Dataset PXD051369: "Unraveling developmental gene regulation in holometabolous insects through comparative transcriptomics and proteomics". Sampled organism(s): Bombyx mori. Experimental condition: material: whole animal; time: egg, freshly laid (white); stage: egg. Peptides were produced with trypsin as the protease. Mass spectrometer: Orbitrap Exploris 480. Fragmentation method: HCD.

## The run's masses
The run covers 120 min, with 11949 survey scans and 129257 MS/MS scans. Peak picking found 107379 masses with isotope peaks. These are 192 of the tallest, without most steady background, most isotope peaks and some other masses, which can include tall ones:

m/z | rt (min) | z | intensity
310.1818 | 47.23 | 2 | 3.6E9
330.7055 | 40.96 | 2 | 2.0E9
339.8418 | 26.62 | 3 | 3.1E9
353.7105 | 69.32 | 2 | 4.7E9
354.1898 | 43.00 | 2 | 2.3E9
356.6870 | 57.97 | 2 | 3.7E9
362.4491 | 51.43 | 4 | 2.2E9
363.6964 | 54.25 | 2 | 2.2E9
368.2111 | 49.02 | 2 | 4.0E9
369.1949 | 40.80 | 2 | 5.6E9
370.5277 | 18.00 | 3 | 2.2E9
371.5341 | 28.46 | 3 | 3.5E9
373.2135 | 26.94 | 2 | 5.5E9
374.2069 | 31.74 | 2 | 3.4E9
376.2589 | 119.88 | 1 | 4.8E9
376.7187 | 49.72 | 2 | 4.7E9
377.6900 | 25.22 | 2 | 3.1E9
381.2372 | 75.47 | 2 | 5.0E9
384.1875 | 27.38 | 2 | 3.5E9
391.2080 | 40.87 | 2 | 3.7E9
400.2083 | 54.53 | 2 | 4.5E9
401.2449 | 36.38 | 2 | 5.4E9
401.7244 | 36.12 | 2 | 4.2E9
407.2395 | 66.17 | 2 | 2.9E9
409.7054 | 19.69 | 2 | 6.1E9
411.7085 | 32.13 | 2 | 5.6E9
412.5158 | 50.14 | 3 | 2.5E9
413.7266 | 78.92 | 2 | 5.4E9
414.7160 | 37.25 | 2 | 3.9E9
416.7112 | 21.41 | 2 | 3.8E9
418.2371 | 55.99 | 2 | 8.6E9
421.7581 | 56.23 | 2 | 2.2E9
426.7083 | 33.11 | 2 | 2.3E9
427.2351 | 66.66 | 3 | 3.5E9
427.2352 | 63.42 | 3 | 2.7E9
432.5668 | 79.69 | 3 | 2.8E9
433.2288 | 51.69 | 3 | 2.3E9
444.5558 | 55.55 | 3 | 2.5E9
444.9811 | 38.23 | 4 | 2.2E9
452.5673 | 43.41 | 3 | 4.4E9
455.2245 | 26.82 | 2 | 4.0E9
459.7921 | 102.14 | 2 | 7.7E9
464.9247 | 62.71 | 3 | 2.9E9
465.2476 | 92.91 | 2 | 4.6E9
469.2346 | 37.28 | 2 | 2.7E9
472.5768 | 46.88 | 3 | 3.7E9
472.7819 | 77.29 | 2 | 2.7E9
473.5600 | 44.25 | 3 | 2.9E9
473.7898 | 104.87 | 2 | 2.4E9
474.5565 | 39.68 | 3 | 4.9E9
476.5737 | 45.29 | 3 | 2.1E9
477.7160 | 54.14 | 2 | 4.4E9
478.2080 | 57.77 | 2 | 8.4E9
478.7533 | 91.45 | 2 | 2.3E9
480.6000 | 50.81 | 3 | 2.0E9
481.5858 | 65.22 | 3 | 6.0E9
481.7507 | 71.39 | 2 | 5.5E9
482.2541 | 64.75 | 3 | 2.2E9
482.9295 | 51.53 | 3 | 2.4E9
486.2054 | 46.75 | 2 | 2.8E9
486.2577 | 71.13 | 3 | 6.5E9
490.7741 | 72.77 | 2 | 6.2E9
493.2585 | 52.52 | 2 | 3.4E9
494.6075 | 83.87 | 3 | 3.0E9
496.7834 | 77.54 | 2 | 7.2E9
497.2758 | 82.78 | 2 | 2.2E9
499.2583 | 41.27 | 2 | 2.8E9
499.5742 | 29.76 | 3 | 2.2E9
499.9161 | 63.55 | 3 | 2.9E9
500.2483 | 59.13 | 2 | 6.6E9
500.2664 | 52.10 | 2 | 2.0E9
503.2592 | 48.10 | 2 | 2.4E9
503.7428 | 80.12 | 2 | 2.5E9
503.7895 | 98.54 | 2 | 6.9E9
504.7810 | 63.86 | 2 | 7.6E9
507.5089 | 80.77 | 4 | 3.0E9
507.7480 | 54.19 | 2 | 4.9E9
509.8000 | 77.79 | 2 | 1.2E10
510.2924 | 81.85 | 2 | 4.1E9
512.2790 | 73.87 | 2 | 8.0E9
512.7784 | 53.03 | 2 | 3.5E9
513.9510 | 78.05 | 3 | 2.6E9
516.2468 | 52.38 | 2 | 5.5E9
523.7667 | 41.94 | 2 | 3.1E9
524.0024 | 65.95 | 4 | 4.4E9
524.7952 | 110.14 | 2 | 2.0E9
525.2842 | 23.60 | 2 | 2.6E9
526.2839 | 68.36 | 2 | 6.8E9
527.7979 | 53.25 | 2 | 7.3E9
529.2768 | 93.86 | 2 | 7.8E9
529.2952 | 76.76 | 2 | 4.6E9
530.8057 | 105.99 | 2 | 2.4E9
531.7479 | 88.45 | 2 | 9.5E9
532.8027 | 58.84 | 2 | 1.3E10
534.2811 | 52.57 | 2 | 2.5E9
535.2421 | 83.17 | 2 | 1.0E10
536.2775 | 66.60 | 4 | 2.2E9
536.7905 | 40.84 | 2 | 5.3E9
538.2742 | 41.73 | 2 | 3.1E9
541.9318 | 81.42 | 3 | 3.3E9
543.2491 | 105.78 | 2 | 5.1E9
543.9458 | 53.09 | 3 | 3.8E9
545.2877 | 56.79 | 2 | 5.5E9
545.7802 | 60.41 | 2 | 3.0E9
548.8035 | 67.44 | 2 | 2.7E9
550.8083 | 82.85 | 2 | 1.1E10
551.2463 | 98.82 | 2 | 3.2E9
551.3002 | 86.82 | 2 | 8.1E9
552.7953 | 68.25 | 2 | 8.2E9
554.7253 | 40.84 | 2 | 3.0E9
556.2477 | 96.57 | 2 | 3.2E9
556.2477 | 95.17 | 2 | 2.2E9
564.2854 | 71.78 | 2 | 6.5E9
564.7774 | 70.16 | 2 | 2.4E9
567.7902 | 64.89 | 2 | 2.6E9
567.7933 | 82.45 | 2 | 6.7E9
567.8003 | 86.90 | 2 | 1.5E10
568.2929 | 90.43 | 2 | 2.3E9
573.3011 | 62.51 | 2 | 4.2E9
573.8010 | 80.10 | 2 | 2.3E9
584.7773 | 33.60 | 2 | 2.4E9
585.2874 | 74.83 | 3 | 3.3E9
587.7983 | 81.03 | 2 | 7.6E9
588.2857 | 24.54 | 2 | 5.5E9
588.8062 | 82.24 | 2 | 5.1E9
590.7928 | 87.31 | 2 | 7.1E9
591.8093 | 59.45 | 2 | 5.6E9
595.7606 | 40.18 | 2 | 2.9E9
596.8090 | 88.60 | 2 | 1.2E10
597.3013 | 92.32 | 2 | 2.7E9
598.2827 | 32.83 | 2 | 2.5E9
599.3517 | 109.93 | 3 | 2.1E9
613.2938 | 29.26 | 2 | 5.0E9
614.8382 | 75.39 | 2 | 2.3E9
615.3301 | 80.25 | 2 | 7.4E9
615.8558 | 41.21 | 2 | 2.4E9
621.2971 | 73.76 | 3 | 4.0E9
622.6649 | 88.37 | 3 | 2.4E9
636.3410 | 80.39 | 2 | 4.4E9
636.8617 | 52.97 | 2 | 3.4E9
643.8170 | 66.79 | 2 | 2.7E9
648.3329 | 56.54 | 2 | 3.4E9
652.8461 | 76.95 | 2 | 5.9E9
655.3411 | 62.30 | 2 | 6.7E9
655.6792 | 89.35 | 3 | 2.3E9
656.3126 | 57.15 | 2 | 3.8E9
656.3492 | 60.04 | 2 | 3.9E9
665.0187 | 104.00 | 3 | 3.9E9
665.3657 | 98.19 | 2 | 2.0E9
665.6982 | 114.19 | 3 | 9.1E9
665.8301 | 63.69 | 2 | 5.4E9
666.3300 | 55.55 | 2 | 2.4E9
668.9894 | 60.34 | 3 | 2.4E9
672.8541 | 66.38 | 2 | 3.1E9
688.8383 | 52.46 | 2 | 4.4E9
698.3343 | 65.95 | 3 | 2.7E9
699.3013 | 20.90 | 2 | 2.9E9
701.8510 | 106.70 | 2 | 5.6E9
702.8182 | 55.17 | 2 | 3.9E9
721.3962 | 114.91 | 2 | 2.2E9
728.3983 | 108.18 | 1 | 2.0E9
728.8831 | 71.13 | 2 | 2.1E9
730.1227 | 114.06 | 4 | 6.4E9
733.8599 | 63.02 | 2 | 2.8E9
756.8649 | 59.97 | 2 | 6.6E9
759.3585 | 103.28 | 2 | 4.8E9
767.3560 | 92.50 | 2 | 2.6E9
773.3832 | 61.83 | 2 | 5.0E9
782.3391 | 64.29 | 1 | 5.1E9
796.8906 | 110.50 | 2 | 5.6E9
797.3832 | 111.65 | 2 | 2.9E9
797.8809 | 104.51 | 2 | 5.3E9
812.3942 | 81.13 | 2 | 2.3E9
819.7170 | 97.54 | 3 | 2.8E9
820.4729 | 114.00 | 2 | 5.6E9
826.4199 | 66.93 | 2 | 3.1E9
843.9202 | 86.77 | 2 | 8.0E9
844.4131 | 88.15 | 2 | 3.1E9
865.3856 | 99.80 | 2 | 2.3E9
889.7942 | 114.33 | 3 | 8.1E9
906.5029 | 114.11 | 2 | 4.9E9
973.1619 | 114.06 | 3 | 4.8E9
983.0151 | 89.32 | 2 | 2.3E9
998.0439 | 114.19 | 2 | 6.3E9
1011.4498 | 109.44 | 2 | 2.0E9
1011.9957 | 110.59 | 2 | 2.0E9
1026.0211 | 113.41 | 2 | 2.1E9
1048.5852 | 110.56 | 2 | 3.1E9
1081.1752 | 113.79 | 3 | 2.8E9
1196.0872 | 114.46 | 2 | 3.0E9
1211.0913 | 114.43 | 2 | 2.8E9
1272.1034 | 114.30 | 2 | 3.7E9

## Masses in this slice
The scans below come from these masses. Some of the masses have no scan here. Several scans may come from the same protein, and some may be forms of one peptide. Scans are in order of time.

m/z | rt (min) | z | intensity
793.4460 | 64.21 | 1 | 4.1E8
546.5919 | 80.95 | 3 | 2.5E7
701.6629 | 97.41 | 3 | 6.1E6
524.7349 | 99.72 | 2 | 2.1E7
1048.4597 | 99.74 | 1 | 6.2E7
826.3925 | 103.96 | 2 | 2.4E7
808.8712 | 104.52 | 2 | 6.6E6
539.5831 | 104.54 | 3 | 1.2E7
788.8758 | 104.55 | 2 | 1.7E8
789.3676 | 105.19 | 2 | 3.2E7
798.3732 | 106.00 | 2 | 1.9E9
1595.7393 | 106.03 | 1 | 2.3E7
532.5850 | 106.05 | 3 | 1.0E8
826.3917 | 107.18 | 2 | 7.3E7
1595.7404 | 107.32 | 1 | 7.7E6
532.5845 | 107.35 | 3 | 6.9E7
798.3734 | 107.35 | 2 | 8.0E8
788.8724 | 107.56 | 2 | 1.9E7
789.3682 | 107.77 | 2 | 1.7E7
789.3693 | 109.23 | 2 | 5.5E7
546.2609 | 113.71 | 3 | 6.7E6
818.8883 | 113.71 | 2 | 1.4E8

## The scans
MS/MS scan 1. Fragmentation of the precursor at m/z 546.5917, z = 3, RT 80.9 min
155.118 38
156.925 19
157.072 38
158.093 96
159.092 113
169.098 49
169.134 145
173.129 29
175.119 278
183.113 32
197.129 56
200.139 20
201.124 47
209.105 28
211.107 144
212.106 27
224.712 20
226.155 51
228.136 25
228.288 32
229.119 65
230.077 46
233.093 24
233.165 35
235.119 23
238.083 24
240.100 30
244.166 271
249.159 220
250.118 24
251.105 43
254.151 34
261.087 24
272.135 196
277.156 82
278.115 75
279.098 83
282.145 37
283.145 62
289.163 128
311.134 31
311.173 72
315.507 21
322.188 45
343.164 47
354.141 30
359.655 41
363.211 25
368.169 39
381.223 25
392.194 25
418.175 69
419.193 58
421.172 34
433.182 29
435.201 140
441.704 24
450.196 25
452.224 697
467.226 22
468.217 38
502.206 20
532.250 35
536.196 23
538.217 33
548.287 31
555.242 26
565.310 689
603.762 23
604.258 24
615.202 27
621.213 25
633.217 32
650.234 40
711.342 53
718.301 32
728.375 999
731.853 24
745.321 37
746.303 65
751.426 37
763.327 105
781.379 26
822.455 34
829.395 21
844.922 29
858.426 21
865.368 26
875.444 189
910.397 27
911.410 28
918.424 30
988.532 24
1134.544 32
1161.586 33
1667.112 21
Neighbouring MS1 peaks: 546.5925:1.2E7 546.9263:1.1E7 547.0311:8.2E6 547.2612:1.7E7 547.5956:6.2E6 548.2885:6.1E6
Peak identities: -
Candidate sequences: unidentified

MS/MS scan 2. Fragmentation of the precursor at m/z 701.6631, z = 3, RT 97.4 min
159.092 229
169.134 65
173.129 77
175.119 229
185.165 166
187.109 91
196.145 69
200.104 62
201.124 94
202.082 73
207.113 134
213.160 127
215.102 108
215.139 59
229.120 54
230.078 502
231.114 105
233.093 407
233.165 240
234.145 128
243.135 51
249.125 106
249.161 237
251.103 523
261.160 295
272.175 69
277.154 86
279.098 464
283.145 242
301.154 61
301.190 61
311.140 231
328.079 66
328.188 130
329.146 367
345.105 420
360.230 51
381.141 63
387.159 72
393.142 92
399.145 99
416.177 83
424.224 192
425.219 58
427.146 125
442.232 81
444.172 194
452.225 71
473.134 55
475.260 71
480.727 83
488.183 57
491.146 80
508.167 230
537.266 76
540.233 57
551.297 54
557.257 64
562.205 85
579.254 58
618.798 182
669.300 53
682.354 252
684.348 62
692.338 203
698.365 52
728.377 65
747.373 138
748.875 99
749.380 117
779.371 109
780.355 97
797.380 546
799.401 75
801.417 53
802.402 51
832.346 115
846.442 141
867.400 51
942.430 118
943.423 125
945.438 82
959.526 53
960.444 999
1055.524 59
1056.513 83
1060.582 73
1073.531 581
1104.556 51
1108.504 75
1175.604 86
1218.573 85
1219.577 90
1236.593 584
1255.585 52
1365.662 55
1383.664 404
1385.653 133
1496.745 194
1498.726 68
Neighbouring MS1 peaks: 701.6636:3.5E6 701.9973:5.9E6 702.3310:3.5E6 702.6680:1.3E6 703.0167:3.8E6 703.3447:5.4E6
Peak identities: y2 +SK = 234.145; y5 +REY = 682.354; y6 +N[+0.9840] = 797.380; y7 +Y = 960.444; y7²⁺ = 480.727; y8 +I = 1073.531; y8²⁺ = 537.266; y9 +Y = 1236.593; y9²⁺ = 618.798; y10 +F = 1383.664; y10²⁺ = 692.338; y11 +L = 1496.745; y11²⁺ = 748.875; b2 +YD = 279.098; b3 +N = 393.142; b4 +D = 508.167; b7 +VLF = 867.400; y6-H2O = 779.371; y6-NH3 = 780.355; y7-H2O = 942.430; y7-NH3 = 943.423; y8-H2O = 1055.524; y8-NH3 = 1056.513; y9-H2O = 1218.573; y9-NH3 = 1219.577; y10-H2O = 1365.662; b4-NH3 = 491.146; a2 = 251.103; int. VL-CO = 185.165; int. DV-CO = 187.109; int. DN-CO = 202.082; int. VL = 213.160; int. DV = 215.102; int. DN = 230.078; int. LF-CO = 233.165; int. YI-CO = 249.161; int. LF = 261.160; int. YI = 277.154; int. FY-CO = 283.145; int. FY = 311.140; int. DVL = 328.188; int. NDV = 329.146; int. DND = 345.105; int. VLF = 360.230; int. LFY = 424.224; int. NDVL = 442.232; int. DNDV = 444.172; int. DVLF = 475.260; y11²⁺+i = 749.380
Candidate sequences:
1. YDNDVLFYIYN[+0.9840]REYSK (prob. 99%)

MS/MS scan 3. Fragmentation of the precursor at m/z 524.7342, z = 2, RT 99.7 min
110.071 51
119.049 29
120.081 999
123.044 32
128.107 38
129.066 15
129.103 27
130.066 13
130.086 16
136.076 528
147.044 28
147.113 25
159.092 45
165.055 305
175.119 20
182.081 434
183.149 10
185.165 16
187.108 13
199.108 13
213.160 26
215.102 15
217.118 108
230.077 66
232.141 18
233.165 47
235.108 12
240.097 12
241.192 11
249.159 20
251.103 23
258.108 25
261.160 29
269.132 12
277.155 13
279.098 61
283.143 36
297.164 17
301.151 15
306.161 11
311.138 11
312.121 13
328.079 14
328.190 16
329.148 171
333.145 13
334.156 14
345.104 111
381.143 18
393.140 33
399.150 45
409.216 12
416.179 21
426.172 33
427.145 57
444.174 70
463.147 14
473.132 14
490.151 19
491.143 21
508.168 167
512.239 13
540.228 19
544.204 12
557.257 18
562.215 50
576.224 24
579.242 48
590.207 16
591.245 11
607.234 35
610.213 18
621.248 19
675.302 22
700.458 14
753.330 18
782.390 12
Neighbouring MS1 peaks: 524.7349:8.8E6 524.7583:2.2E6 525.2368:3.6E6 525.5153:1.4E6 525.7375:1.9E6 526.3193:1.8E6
Compared with scan 2, the neutral mass is about 1054.51 Da lighter. The peaks in common include scan 2's b2, b3 and b4. Shifted by that mass: that scan's y9 to 182.081 (y1 here), y10 to 329.148 (y2 here).
Peak identities: y1 +Y = 182.081; y2 +F = 329.148; b2 +YD = 279.098; b3 +N = 393.140; b4 +D = 508.168; b5 +V = 607.234; y2-H2O = 311.138; b4-H2O = 490.151; b4-NH3 = 491.143; b5-NH3 = 590.207; a2 = 251.103; a5 = 579.242; int. VL-CO = 185.165; int. DV-CO = 187.108; int. VL = 213.160; int. DV = 215.102; int. DN = 230.077; int. LF-CO = 233.165; int. LF = 261.160; int. DND = 345.104; int. DNDV = 444.174; Imm-F = 120.081; Imm-Y = 136.076
Candidate sequences:
1. YDNDVLFY (prob. 99%)

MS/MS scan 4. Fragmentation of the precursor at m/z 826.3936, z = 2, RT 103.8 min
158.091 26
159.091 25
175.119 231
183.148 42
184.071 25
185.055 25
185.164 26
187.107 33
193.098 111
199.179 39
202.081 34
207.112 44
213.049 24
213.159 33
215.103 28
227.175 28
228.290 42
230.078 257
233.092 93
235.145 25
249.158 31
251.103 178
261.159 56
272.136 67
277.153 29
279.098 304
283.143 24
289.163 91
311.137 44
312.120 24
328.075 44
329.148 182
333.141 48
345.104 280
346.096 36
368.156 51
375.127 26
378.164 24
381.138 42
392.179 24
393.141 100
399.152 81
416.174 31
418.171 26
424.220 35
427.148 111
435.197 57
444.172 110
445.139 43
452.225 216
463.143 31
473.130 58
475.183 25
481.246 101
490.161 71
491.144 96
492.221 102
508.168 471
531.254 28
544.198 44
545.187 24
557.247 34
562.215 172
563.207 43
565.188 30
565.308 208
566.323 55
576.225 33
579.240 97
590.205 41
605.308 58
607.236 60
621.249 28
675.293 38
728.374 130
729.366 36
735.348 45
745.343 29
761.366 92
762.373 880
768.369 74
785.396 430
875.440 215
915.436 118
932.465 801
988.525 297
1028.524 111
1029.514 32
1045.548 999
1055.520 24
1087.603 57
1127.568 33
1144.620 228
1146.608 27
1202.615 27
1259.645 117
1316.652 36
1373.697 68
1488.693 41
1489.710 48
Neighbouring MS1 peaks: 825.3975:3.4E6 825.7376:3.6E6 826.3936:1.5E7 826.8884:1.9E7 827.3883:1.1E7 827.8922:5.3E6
Peak identities: -
Candidate sequences: no reliable match

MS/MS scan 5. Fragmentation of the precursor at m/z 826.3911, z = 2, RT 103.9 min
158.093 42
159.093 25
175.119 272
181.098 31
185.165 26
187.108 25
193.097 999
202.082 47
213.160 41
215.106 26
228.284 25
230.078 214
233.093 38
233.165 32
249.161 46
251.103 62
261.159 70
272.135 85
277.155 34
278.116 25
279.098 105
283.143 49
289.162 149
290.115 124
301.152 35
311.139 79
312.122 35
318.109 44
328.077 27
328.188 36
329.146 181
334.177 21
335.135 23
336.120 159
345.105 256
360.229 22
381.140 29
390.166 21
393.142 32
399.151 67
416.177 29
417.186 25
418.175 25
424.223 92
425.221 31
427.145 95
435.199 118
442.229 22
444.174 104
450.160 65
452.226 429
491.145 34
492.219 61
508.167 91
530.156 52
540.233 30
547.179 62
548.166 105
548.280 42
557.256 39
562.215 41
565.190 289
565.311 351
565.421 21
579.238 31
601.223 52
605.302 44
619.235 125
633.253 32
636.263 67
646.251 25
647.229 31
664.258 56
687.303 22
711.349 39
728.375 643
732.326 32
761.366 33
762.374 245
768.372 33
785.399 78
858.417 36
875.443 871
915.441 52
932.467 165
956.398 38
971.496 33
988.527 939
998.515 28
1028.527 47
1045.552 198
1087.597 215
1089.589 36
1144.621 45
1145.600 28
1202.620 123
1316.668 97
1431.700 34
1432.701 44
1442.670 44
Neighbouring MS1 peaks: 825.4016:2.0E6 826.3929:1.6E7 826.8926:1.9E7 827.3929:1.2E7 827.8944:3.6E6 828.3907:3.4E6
Peak identities: y1 +R = 175.119; y2 +N = 289.162; y3 +Y = 452.226; y4 +I = 565.311; y5 +Y = 728.375; y6 +F = 875.443; y7 +L = 988.527; y8 +V = 1087.597; y9 +D = 1202.620; y10 +N = 1316.668; y11 +D = 1431.700; b2 +[+57.0215]-YD = 336.120; b3 +N = 450.160; b4 +D = 565.190; b5 +V = 664.258; y1-NH3 = 158.093; y2-NH3 = 272.135; y3-NH3 = 435.199; y4-NH3 = 548.280; y5-NH3 = 711.349; y6-NH3 = 858.417; y7-NH3 = 971.496; b2-H2O = 318.109; b4-H2O = 547.179; b4-NH3 = 548.166; b5-H2O = 646.251; b5-NH3 = 647.229; a1 = 193.097; a5 = 636.263; int. VL-CO = 185.165; int. DN-CO = 202.082; int. VL = 213.160; int. DN = 230.078; int. LF-CO = 233.165; int. YI-CO = 249.161; int. LF = 261.159; int. YI = 277.155; int. YN = 278.116; int. FY-CO = 283.143; int. FY = 311.139; int. DVL = 328.188; int. NDV = 329.146; int. DND = 345.105; int. VLF = 360.229; int. LFY = 424.223; int. NDVL = 442.229; int. DNDV = 444.174; y11+i = 1432.701
Candidate sequences:
1. [+57.0215]-YDNDVLFYIYNR (prob. 55%)
2. YD[+57.0215]NDVLFYIYNR (prob. 20%)
3. something else (prob. 25%)
Localization is not certain.

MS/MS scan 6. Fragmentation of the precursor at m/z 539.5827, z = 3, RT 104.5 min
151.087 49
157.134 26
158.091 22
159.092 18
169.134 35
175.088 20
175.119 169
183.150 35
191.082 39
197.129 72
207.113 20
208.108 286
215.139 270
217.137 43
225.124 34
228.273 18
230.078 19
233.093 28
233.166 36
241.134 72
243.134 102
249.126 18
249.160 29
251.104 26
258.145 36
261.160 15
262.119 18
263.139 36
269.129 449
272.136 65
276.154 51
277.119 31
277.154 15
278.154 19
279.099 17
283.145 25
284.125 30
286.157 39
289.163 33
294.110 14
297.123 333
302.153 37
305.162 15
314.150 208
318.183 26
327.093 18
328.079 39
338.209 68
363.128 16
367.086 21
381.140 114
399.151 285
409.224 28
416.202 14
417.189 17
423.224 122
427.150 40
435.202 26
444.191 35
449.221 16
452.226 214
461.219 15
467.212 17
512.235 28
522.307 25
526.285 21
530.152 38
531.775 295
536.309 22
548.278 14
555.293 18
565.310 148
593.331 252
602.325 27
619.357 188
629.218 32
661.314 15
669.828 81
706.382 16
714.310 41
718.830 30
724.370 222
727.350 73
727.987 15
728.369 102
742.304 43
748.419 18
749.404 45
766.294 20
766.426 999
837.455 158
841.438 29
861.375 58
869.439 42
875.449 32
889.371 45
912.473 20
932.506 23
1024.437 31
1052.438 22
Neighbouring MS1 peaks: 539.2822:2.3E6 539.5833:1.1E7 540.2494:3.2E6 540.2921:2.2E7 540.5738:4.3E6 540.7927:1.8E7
Peak identities: y1 +R = 175.119; y2 +N = 289.163; y3 +Y = 452.226; y4 +I = 565.310; y5 +Y = 728.369; y6 +F = 875.449; y10²⁺ = 669.828; y11²⁺ +D = 727.350; b2 +YD = 279.099; b4 +ND[+21.9819] = 530.152; b5 +V = 629.218; b6 +L = 742.304; b7 +F = 889.371; b8 +Y = 1052.438; y1-NH3 = 158.091; y2-NH3 = 272.136; y3-NH3 = 435.202; y4-NH3 = 548.278; y10-NH3²⁺ = 661.314; y11-NH3²⁺ = 718.830; a2 = 251.104; a6 = 714.310; a7 = 861.375; a8 = 1024.437
Candidate sequences:
1. YDNDVLFYIYNR + a sodium ion in place of a proton (+21.982 Da) (site open) (prob. 90%)

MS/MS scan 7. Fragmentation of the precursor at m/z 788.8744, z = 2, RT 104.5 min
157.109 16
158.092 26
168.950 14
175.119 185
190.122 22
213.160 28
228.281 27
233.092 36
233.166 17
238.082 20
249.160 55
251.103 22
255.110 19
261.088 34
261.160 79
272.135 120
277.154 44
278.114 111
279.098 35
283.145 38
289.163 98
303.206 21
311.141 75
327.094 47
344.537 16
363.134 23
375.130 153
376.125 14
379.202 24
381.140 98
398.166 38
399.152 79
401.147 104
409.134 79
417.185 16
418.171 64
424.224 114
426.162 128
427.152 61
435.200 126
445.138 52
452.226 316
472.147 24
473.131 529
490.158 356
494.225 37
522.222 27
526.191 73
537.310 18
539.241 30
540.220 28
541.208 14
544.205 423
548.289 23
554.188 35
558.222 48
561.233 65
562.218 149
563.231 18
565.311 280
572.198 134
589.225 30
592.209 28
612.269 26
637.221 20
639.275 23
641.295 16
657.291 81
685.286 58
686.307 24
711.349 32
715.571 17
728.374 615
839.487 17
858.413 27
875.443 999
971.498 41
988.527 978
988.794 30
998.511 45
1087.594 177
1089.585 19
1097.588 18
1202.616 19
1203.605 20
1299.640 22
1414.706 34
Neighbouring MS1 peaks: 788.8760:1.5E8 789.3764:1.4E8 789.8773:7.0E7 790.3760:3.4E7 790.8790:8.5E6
Against scan 6, this peptide measures about 39.99 Da lighter. Recurring here: that scan's y1, y2, y3, y4, y5 and y6. Moved by the same mass: that scan's b4 to 490.158, b5 to 589.225.
Peak identities: y1 +R = 175.119; y2 +N = 289.163; y3 +Y = 452.226; y4 +I = 565.311; y5 +Y = 728.374; y6 +F = 875.443; y7 +L = 988.527; y8 +V = 1087.594; y9 +D = 1202.616; b2 +YD[-18.0106] = 261.088; b3 +N = 375.130; b4 +D = 490.158; b5 +V = 589.225; y1-H2O = 157.109; y1-NH3 = 158.092; y2-NH3 = 272.135; y3-NH3 = 435.200; y4-NH3 = 548.289; y5-NH3 = 711.349; y6-NH3 = 858.413; y7-NH3 = 971.498; y10-NH3 = 1299.640; b4-H2O = 472.147; b4-NH3 = 473.131; b5-NH3 = 572.198; b6-NH3 = 685.286; a2 = 233.092; a5 = 561.233; int. VL = 213.160; int. LF-CO = 233.166; int. YI-CO = 249.160; int. LF = 261.160; int. YI = 277.154; int. YN = 278.114; int. FY-CO = 283.145; int. FY = 311.141; int. D[-18.0106]ND = 327.094; int. LFY = 424.224; int. D[-18.0106]NDV = 426.162; int. LFYI = 537.310
Candidate sequences:
1. YD[-18.0106]NDVLFYIYNR (prob. 85%)
2. something else (prob. 15%)

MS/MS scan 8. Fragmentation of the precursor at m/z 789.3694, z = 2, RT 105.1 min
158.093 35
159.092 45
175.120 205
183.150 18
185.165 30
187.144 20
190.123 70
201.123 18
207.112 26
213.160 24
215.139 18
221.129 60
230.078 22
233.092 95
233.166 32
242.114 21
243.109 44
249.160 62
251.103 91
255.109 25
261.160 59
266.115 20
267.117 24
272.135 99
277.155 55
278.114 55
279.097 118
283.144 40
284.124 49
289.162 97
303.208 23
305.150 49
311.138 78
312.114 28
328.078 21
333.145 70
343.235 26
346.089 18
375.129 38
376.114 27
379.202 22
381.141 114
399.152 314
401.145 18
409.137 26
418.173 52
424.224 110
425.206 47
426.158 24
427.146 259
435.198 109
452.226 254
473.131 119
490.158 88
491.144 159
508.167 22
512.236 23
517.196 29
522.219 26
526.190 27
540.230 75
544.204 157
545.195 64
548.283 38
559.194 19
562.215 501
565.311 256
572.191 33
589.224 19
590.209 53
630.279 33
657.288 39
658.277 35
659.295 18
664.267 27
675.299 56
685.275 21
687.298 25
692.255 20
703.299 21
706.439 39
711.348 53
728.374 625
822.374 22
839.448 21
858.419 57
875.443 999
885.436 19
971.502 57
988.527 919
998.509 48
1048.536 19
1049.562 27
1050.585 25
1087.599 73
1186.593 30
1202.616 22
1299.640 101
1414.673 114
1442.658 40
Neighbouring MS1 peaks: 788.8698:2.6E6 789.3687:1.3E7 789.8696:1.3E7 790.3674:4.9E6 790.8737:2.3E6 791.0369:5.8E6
Compared with scan 7, the neutral mass is about 0.99 Da heavier. Shared peaks include that scan's y2, y3, y4, y5, y6, y7, y8 and y9. Shifted by that mass: that scan's b3 to 376.114, b4 to 491.144, b5 to 590.209.
Peak identities: y1 +R = 175.120; y2 +N = 289.162; y3 +Y = 452.226; y4 +I = 565.311; y5 +Y = 728.374; y6 +F = 875.443; y7 +L = 988.527; y8 +V = 1087.599; y9 +D = 1202.616; y10 +N[-17.0265] = 1299.640; y11 +D = 1414.673; b2 +YD = 279.097; b3 +N[-17.0265] = 376.114; b4 +D = 491.144; b5 +V = 590.209; b6 +L = 703.299; y1-NH3 = 158.093; y2-NH3 = 272.135; y3-NH3 = 435.198; y4-NH3 = 548.283; y5-NH3 = 711.348; y6-NH3 = 858.419; y7-NH3 = 971.502; b4-H2O = 473.131; a2 = 251.103; a5 = 562.215; a6 = 675.299; int. VL-CO = 185.165; int. VL = 213.160; int. LF-CO = 233.166; int. YI-CO = 249.160; int. LF = 261.160; int. YI = 277.155; int. YN = 278.114; int. FY-CO = 283.144; int. FY = 311.138; int. DN[-17.0265]D = 328.078; int. LFY = 424.224; int. N[-17.0265]DVL = 425.206; int. DN[-17.0265]DV = 427.146
Candidate sequences:
1. YDN[-17.0265]DVLFYIYNR (prob. 90%)

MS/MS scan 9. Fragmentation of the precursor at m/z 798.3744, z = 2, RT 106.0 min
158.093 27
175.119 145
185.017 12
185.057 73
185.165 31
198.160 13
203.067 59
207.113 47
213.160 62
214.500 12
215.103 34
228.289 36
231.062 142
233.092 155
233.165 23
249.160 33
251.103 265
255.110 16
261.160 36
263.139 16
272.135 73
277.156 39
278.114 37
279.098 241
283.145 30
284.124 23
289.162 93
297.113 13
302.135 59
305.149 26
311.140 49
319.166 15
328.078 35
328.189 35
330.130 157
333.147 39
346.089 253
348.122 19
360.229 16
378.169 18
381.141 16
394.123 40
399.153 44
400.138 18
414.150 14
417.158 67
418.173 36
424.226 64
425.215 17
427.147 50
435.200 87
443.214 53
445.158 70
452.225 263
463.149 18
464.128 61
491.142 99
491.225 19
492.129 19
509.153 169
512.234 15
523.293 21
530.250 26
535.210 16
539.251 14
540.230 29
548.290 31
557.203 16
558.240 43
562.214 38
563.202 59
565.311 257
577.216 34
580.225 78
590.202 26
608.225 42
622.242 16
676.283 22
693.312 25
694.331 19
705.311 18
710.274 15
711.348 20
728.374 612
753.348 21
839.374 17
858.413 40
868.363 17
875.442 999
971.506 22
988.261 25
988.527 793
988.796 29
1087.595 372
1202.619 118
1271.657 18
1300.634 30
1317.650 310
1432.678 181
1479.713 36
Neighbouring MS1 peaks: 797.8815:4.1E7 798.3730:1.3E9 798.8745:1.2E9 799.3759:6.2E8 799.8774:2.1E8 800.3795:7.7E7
Compared with scan 8, the neutral mass is about 18.01 Da heavier. Shared peaks include scan 8's y2, y3, y4, y5, y6, y7, y8 and y9. Moved by the same mass: that scan's b3 to 394.123, b4 to 509.153, b5 to 608.225, y10 to 1317.650, y11 to 1432.678.
Peak identities: y1 +R = 175.119; y2 +N = 289.162; y3 +Y = 452.225; y4 +I = 565.311; y5 +Y = 728.374; y6 +F = 875.442; y7 +L = 988.527; y8 +V = 1087.595; y9 +D = 1202.619; y10 +N[+0.9840] = 1317.650; y11 +D = 1432.678; b2 +YD = 279.098; b3 +N[+0.9840] = 394.123; b4 +D = 509.153; b5 +V = 608.225; y1-NH3 = 158.093; y2-NH3 = 272.135; y3-NH3 = 435.200; y4-NH3 = 548.290; y5-NH3 = 711.348; y6-NH3 = 858.413; y7-NH3 = 971.506; y10-NH3 = 1300.634; b4-H2O = 491.142; b4-NH3 = 492.129; a2 = 251.103; a5 = 580.225; int. VL-CO = 185.165; int. DN[+0.9840]-CO = 203.067; int. VL = 213.160; int. DV = 215.103; int. DN[+0.9840] = 231.062; int. LF-CO = 233.165; int. YI-CO = 249.160; int. LF = 261.160; int. YI = 277.156; int. YN = 278.114; int. FY-CO = 283.145; int. FY = 311.140; int. DVL = 328.189; int. N[+0.9840]DV = 330.130; int. DN[+0.9840]D = 346.089; int. VLF = 360.229; int. LFY = 424.226; int. N[+0.9840]DVL = 443.214; int. DN[+0.9840]DV = 445.158; int. VLFY = 523.293
Candidate sequences:
1. YDN[+0.9840]DVLFYIYNR (prob. 99%)

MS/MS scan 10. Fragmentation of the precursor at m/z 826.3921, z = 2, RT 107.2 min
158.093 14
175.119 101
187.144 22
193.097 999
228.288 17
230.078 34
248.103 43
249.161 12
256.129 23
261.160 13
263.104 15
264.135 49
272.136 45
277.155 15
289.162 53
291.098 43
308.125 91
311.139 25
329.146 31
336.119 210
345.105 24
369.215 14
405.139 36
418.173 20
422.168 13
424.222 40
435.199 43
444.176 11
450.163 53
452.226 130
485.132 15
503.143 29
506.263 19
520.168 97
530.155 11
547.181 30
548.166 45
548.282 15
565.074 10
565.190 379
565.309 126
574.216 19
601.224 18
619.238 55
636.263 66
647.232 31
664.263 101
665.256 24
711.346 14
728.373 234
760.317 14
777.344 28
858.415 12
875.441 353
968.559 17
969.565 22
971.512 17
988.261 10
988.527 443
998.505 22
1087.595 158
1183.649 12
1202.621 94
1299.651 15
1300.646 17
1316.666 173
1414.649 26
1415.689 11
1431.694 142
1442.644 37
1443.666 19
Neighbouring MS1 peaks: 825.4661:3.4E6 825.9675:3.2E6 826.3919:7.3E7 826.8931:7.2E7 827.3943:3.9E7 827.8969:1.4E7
Relative to scan 6, this peptide measures about 35.04 Da heavier. Recurring here: scan 6's y1, y2, y3, y4, y5 and y6. Moved by the same mass: scan 6's b4 to 565.190, b5 to 664.263, b6 to 777.344.
Peak identities: y1 +R = 175.119; y2 +N = 289.162; y3 +Y = 452.226; y4 +I = 565.309; y5 +Y = 728.373; y6 +F = 875.441; y7 +L = 988.527; y8 +V = 1087.595; y9 +D = 1202.621; y10 +N = 1316.666; y11 +D = 1431.694; b2 +[+57.0215]-YD = 336.119; b3 +N = 450.163; b4 +D = 565.190; b5 +V = 664.263; b6 +L = 777.344; y1-NH3 = 158.093; y2-NH3 = 272.136; y3-NH3 = 435.199; y4-NH3 = 548.282; y5-NH3 = 711.346; y6-NH3 = 858.415; b4-H2O = 547.181; b4-NH3 = 548.166; b5-NH3 = 647.232; b6-NH3 = 760.317; a1 = 193.097; a2 = 308.125; a3 = 422.168; a5 = 636.263; int. DN = 230.078; int. YI-CO = 249.161; int. LF = 261.160; int. YI = 277.155; int. FY = 311.139; int. NDV = 329.146; int. DND = 345.105; int. LFY = 424.222; int. DNDV = 444.176
Candidate sequences:
1. [+57.0215]-YDNDVLFYIYNR (prob. 70%)
2. something else (prob. 30%)

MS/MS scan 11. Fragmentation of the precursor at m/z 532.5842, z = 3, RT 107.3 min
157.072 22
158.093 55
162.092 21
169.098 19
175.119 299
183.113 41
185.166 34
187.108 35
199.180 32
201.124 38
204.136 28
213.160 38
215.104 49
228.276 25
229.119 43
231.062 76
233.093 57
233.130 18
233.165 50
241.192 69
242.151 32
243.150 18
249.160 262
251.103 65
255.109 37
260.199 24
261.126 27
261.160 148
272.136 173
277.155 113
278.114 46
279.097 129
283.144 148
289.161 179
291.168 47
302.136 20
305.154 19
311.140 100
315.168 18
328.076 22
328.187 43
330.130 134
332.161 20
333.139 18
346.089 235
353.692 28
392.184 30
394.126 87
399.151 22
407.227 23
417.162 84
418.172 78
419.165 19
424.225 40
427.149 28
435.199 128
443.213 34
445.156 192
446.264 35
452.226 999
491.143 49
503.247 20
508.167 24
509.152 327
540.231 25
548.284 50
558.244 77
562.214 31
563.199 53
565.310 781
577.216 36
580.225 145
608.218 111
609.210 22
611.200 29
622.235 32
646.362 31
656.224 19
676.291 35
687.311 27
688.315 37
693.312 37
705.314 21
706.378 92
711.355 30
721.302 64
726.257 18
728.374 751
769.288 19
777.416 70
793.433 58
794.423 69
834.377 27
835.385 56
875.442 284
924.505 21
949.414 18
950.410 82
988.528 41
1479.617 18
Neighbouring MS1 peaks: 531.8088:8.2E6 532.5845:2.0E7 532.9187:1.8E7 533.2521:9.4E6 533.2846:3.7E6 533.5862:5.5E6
Same neutral mass as scan 9, at another charge. Shared peaks include scan 9's b5, y1, y2, y3, y4, y5, y6 and y7.
Peak identities: y1 +R = 175.119; y2 +N = 289.161; y3 +Y = 452.226; y4 +I = 565.310; y5 +Y = 728.374; y6 +F = 875.442; y7 +L = 988.528; b2 +YD = 279.097; b3 +N[+0.9840] = 394.126; b4 +D = 509.152; b5 +V = 608.218; b6 +L = 721.302; y1-NH3 = 158.093; y2-NH3 = 272.136; y3-NH3 = 435.199; y4-NH3 = 548.284; y5-NH3 = 711.355; b4-H2O = 491.143; a2 = 251.103; a5 = 580.225; a6 = 693.312; int. VL-CO = 185.166; int. DV-CO = 187.108; int. VL = 213.160; int. DV = 215.104; int. DN[+0.9840] = 231.062; int. LF-CO = 233.165; int. YI-CO = 249.160; int. LF = 261.160; int. YI = 277.155; int. YN = 278.114; int. FY-CO = 283.144; int. FY = 311.140; int. DVL = 328.187; int. N[+0.9840]DV = 330.130; int. DN[+0.9840]D = 346.089; int. LFY = 424.225; int. N[+0.9840]DVL = 443.213; int. DN[+0.9840]DV = 445.156
Candidate sequences:
1. YDN[+0.9840]DVLFYIYNR (prob. 99%)

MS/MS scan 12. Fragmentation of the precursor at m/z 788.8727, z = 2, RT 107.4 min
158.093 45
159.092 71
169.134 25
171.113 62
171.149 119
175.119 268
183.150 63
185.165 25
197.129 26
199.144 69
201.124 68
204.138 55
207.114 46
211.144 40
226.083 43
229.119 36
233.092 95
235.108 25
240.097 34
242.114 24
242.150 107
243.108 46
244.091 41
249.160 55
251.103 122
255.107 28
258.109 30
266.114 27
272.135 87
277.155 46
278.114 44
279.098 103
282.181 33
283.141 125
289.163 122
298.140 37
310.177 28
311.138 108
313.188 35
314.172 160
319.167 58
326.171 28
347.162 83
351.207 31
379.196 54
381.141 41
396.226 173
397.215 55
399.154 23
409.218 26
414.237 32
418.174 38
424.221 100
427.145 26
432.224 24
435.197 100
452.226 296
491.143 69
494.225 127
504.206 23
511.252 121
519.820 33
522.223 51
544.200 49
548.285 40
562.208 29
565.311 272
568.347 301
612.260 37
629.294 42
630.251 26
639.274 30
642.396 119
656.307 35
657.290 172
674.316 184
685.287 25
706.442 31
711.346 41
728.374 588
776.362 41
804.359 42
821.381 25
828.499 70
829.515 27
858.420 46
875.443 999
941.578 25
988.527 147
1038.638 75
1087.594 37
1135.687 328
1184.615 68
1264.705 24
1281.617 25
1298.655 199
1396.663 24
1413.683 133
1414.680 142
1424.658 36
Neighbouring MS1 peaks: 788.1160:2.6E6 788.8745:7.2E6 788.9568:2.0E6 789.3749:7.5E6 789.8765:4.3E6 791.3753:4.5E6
The same precursor as scan 7, but 3 min later. A modification may sit on another residue here, which would move the fragments between the two sites. Shared peaks include scan 7's y1, y2, y3, y4, y5, y6, y7 and y8.
Peak identities: y1 +R = 175.119; y2 +N = 289.163; y3 +Y = 452.226; y4 +I = 565.311; y5 +Y = 728.374; y6 +F = 875.443; y7 +L = 988.527; y8 +V = 1087.594; y9 +D[-18.0106] = 1184.615; y10 +N = 1298.655; y11 +D = 1413.683; b2 +YD = 279.098; y1-NH3 = 158.093; y2-NH3 = 272.135; y3-NH3 = 435.197; y4-NH3 = 548.285; y5-NH3 = 711.346; y6-NH3 = 858.420; y10-NH3 = 1281.617; y11-NH3 = 1396.663; b6-NH3 = 685.287; a2 = 251.103; int. YI-CO = 249.160; int. YI = 277.155; int. YN = 278.114; int. D[-18.0106]VL = 310.177; int. FY = 311.138; int. LFY = 424.221; y11+i = 1414.680
Candidate sequences:
1. YDND[-18.0106]VLFYIYNR (prob. 90%)

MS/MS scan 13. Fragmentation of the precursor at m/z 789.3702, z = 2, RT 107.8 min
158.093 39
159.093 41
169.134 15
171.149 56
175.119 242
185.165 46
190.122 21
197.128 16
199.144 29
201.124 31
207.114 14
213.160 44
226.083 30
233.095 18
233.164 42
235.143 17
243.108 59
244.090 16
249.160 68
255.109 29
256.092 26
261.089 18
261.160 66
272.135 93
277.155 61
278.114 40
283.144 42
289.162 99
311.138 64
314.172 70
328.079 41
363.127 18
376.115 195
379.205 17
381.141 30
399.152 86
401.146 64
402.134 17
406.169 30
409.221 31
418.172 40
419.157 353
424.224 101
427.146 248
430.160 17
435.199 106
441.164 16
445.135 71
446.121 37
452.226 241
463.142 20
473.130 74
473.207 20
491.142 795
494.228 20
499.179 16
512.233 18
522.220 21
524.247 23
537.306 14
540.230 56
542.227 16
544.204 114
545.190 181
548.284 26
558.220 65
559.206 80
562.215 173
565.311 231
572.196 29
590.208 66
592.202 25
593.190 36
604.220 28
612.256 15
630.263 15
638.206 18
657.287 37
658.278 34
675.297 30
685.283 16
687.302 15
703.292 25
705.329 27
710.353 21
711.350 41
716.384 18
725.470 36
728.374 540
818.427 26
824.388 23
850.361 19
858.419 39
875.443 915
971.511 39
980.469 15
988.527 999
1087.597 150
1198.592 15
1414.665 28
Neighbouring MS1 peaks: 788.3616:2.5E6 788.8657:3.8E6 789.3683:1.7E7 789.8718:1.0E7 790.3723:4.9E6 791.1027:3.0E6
The same precursor as scan 8, but 3 min later. Shared peaks include scan 8's y2, y3, y4, y5, y6, y7, y8 and y11.
Peak identities: y1 +R = 175.119; y2 +N = 289.162; y3 +Y = 452.226; y4 +I = 565.311; y5 +Y = 728.374; y6 +F = 875.443; y7 +L = 988.527; y8 +V = 1087.597; y11 +DN[-17.0265]D = 1414.665; b3 +YDN[-17.0265] = 376.115; b4 +D = 491.142; b5 +V = 590.208; b6 +L = 703.292; b7 +F = 850.361; y1-NH3 = 158.093; y2-NH3 = 272.135; y3-NH3 = 435.199; y4-NH3 = 548.284; y5-NH3 = 711.350; y6-NH3 = 858.419; b2-H2O = 261.089; b4-H2O = 473.130; b5-H2O = 572.196; b6-H2O = 685.283; a5 = 562.215; a6 = 675.297; int. VL-CO = 185.165; int. VL = 213.160; int. LF-CO = 233.164; int. YI-CO = 249.160; int. LF = 261.160; int. YI = 277.155; int. YN = 278.114; int. FY-CO = 283.144; int. FY = 311.138; int. DN[-17.0265]D = 328.079; int. LFY = 424.224; int. DN[-17.0265]DV = 427.146; int. LFYI = 537.306
Candidate sequences:
1. YDN[-17.0265]DVLFYIYNR (prob. 75%)
2. something else (prob. 25%)

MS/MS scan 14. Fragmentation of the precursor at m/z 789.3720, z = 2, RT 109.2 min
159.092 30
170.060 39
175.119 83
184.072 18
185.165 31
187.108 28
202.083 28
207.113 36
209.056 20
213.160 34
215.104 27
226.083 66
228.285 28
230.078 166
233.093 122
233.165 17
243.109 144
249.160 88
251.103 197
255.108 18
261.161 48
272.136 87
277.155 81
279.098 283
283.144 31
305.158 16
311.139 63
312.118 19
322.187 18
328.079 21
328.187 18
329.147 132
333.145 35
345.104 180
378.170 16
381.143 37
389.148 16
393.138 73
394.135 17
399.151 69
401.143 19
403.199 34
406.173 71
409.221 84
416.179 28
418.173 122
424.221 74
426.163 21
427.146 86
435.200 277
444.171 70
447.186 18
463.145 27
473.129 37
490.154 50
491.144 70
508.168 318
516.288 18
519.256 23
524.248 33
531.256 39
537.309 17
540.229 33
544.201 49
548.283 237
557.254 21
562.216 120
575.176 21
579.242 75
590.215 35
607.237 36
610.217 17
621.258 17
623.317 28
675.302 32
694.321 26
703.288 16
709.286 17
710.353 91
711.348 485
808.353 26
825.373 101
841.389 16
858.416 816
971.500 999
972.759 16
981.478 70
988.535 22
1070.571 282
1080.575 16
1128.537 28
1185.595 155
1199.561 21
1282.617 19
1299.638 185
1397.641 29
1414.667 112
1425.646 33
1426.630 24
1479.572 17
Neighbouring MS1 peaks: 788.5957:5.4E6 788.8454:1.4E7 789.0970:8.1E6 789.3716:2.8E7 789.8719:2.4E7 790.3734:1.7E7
The same precursor as scan 8, but 4 min later. A modification may sit on another residue here, which would move the fragments between the two sites. Shared peaks include scan 8's b2, y1, y10 and y11.
Peak identities: y1 +R = 175.119; y2 +N[-17.0265] = 272.136; y3 +Y = 435.200; y4 +I = 548.283; y5 +Y = 711.348; y6 +F = 858.416; y7 +L = 971.500; y8 +V = 1070.571; y9 +D = 1185.595; y10 +N = 1299.638; y11 +D = 1414.667; b2 +YD = 279.098; b3 +N = 393.138; b4 +D = 508.168; b5 +V = 607.237; y2-NH3 = 255.108; y3-NH3 = 418.173; y4-NH3 = 531.256; y5-NH3 = 694.321; y6-NH3 = 841.389; y10-NH3 = 1282.617; y11-NH3 = 1397.641; b4-H2O = 490.154; b4-NH3 = 491.144; b5-NH3 = 590.215; b6-NH3 = 703.288; a2 = 251.103; a5 = 579.242; int. VL-CO = 185.165; int. DV-CO = 187.108; int. DN-CO = 202.083; int. VL = 213.160; int. DV = 215.104; int. DN = 230.078; int. LF-CO = 233.165; int. YI-CO = 249.160; int. LF = 261.161; int. YI = 277.155; int. FY-CO = 283.144; int. FY = 311.139; int. DVL = 328.187; int. NDV = 329.147; int. DND = 345.104; int. LFY = 424.221; int. DNDV = 444.171; int. LFYI = 537.309
Candidate sequences:
1. YDNDVLFYIYN[-17.0265]R (prob. 75%)
2. something else (prob. 25%)

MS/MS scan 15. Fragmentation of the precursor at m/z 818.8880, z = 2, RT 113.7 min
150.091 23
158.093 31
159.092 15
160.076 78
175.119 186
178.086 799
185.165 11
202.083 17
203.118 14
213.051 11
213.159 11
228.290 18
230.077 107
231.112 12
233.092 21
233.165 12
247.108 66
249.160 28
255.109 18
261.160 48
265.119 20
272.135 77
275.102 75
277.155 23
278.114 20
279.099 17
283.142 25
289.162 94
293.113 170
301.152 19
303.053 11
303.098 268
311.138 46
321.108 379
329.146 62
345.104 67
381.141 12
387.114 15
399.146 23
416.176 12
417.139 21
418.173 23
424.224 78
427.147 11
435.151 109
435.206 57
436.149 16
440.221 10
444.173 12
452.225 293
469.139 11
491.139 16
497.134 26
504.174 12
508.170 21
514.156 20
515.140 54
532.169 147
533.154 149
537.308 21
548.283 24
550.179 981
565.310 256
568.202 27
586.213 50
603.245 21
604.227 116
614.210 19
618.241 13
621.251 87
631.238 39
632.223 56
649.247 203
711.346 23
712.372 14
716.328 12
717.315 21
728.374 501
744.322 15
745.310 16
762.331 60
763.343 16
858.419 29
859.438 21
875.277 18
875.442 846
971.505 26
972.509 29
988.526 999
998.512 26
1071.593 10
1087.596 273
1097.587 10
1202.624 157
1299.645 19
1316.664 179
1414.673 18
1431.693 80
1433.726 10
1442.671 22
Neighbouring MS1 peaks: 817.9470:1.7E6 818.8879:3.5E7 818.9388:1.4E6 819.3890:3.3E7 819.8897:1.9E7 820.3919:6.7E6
Peak identities: y1 +R = 175.119; y2 +N = 289.162; y3 +Y = 452.225; y4 +I = 565.310; y5 +Y = 728.374; y6 +F = 875.442; y7 +L = 988.526; y8 +V = 1087.596; y9 +D = 1202.624; y10 +N = 1316.664; y11 +D = 1431.693; b2 +[+42.0106]-YD = 321.108; b3 +N = 435.151; b4 +D = 550.179; b5 +V = 649.247; b6 +L = 762.331; y1-NH3 = 158.093; y2-NH3 = 272.135; y4-NH3 = 548.283; y5-NH3 = 711.346; y6-NH3 = 858.419; y7-NH3 = 971.505; y10-NH3 = 1299.645; y11-NH3 = 1414.673; b2-H2O = 303.098; b3-H2O = 417.139; b4-H2O = 532.169; b4-NH3 = 533.154; b5-H2O = 631.238; b5-NH3 = 632.223; b6-H2O = 744.322; b6-NH3 = 745.310; a1 = 178.086; a2 = 293.113; a5 = 621.251; int. VL-CO = 185.165; int. DN-CO = 202.083; int. VL = 213.159; int. DN = 230.077; int. LF-CO = 233.165; int. YI-CO = 249.160; int. LF = 261.160; int. YI = 277.155; int. YN = 278.114; int. FY-CO = 283.142; int. FY = 311.138; int. NDV = 329.146; int. DND = 345.104; int. LFY = 424.224; int. YIY = 440.221; int. DNDV = 444.173; int. LFYI = 537.308; y7-NH3+i = 972.509
Candidate sequences:
1. [+42.0106]-YDNDVLFYIYNR (prob. 45%)
2. something else (prob. 55%)

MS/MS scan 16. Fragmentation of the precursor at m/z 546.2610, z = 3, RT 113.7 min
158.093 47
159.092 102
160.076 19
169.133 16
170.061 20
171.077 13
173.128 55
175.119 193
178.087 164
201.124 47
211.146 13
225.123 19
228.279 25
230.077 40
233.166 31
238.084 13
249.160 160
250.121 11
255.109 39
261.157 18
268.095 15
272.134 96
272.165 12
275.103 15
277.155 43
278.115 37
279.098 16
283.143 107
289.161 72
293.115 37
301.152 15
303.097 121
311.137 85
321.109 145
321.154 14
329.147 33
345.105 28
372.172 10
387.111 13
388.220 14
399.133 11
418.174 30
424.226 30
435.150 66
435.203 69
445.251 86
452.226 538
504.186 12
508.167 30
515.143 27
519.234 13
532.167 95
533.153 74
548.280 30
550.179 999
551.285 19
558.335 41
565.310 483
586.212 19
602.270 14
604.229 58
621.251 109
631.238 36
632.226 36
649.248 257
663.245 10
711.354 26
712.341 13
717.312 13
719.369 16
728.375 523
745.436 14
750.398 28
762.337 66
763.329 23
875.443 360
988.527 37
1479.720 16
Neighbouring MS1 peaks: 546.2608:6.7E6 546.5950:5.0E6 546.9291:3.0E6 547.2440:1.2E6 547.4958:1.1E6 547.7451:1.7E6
Against scan 6, the neutral mass is about 20.03 Da heavier. Recurring here: that scan's y1, y2, y3, y4, y5 and y6. Moved by the same mass: that scan's b4 to 550.179, b5 to 649.248, b6 to 762.337.
Peak identities: y1 +R = 175.119; y2 +N = 289.161; y3 +Y = 452.226; y4 +I = 565.310; y5 +Y = 728.375; y6 +F = 875.443; y7 +L = 988.527; b2 +[+42.0106]-YD = 321.109; b3 +N = 435.150; b4 +D = 550.179; b5 +V = 649.248; b6 +L = 762.337; y1-NH3 = 158.093; y2-NH3 = 272.134; y3-NH3 = 435.203; y4-NH3 = 548.280; y5-NH3 = 711.354; b2-H2O = 303.097; b4-H2O = 532.167; b4-NH3 = 533.153; b5-H2O = 631.238; b5-NH3 = 632.226; a1 = 178.087; a2 = 293.115; a5 = 621.251; int. DN = 230.077; int. YI-CO = 249.160; int. YN-CO = 250.121; int. YI = 277.155; int. YN = 278.115; int. FY-CO = 283.143; int. FY = 311.137; int. NDV = 329.147; int. DND = 345.105; int. LFY = 424.226
Candidate sequences:
1. [+42.0106]-YDNDVLFYIYNR (prob. 75%)
2. something else (prob. 25%)

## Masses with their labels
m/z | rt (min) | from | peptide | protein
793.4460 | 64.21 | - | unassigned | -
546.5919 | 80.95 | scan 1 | unassigned | -
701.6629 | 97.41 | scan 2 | YDNDVLFYIYN[+0.9840]REYSK | LP3 (or a close relative)
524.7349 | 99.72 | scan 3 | YDNDVLFY | LP3 (or a close relative)
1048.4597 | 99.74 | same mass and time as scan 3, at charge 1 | YDNDVLFY | LP3 (or a close relative)
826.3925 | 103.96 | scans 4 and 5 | [+57.0215]-YDNDVLFYIYNR (uncertain) | LP3 (or a close relative), if the peptide is right
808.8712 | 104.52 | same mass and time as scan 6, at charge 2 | YDNDVLFYIYNR with a sodium ion in place of a proton (+21.982 Da) (unlocalised) | LP3 (or a close relative)
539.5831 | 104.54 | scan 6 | YDNDVLFYIYNR and a sodium ion in place of a proton (+21.982 Da), position not fixed by the fragments | LP3 (or a close relative)
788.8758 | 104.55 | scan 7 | YD[-18.0106]NDVLFYIYNR | LP3 (or a close relative)
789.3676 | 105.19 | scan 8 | YDN[-17.0265]DVLFYIYNR | LP3 (or a close relative)
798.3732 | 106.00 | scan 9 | YDN[+0.9840]DVLFYIYNR | LP3 (or a close relative)
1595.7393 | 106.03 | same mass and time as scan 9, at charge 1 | YDN[+0.9840]DVLFYIYNR | LP3 (or a close relative)
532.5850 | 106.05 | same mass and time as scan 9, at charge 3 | YDN[+0.9840]DVLFYIYNR | LP3 (or a close relative)
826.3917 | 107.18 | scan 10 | [+57.0215]-YDNDVLFYIYNR (uncertain) | LP3 (or a close relative), if the peptide is right
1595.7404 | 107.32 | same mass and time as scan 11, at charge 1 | YDN[+0.9840]DVLFYIYNR | LP3 (or a close relative)
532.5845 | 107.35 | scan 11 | YDN[+0.9840]DVLFYIYNR | LP3 (or a close relative)
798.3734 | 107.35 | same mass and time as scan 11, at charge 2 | YDN[+0.9840]DVLFYIYNR | LP3 (or a close relative)
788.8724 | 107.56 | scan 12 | YDND[-18.0106]VLFYIYNR | LP3 (or a close relative)
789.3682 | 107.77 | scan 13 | YDN[-17.0265]DVLFYIYNR (uncertain) | LP3 (or a close relative), if the peptide is right
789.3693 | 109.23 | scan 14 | YDNDVLFYIYN[-17.0265]R (uncertain) | LP3 (or a close relative), if the peptide is right
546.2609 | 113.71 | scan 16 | [+42.0106]-YDNDVLFYIYNR (uncertain) | LP3 (or a close relative), if the peptide is right
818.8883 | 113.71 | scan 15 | [+42.0106]-YDNDVLFYIYNR (only a guess) | LP3 (or a close relative), if the peptide is right

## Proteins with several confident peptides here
- Scans 2, 3, 6, 7, 8, 9, 11 and 12: 3 peptides of Low molecular mass lipoprotein 3 (LP3, Q00802). These scans cover residues 204-219 of its 256 residues. Each could also come from a close relative. Scans 5, 10, 13, 14, 15 and 16 may belong here too.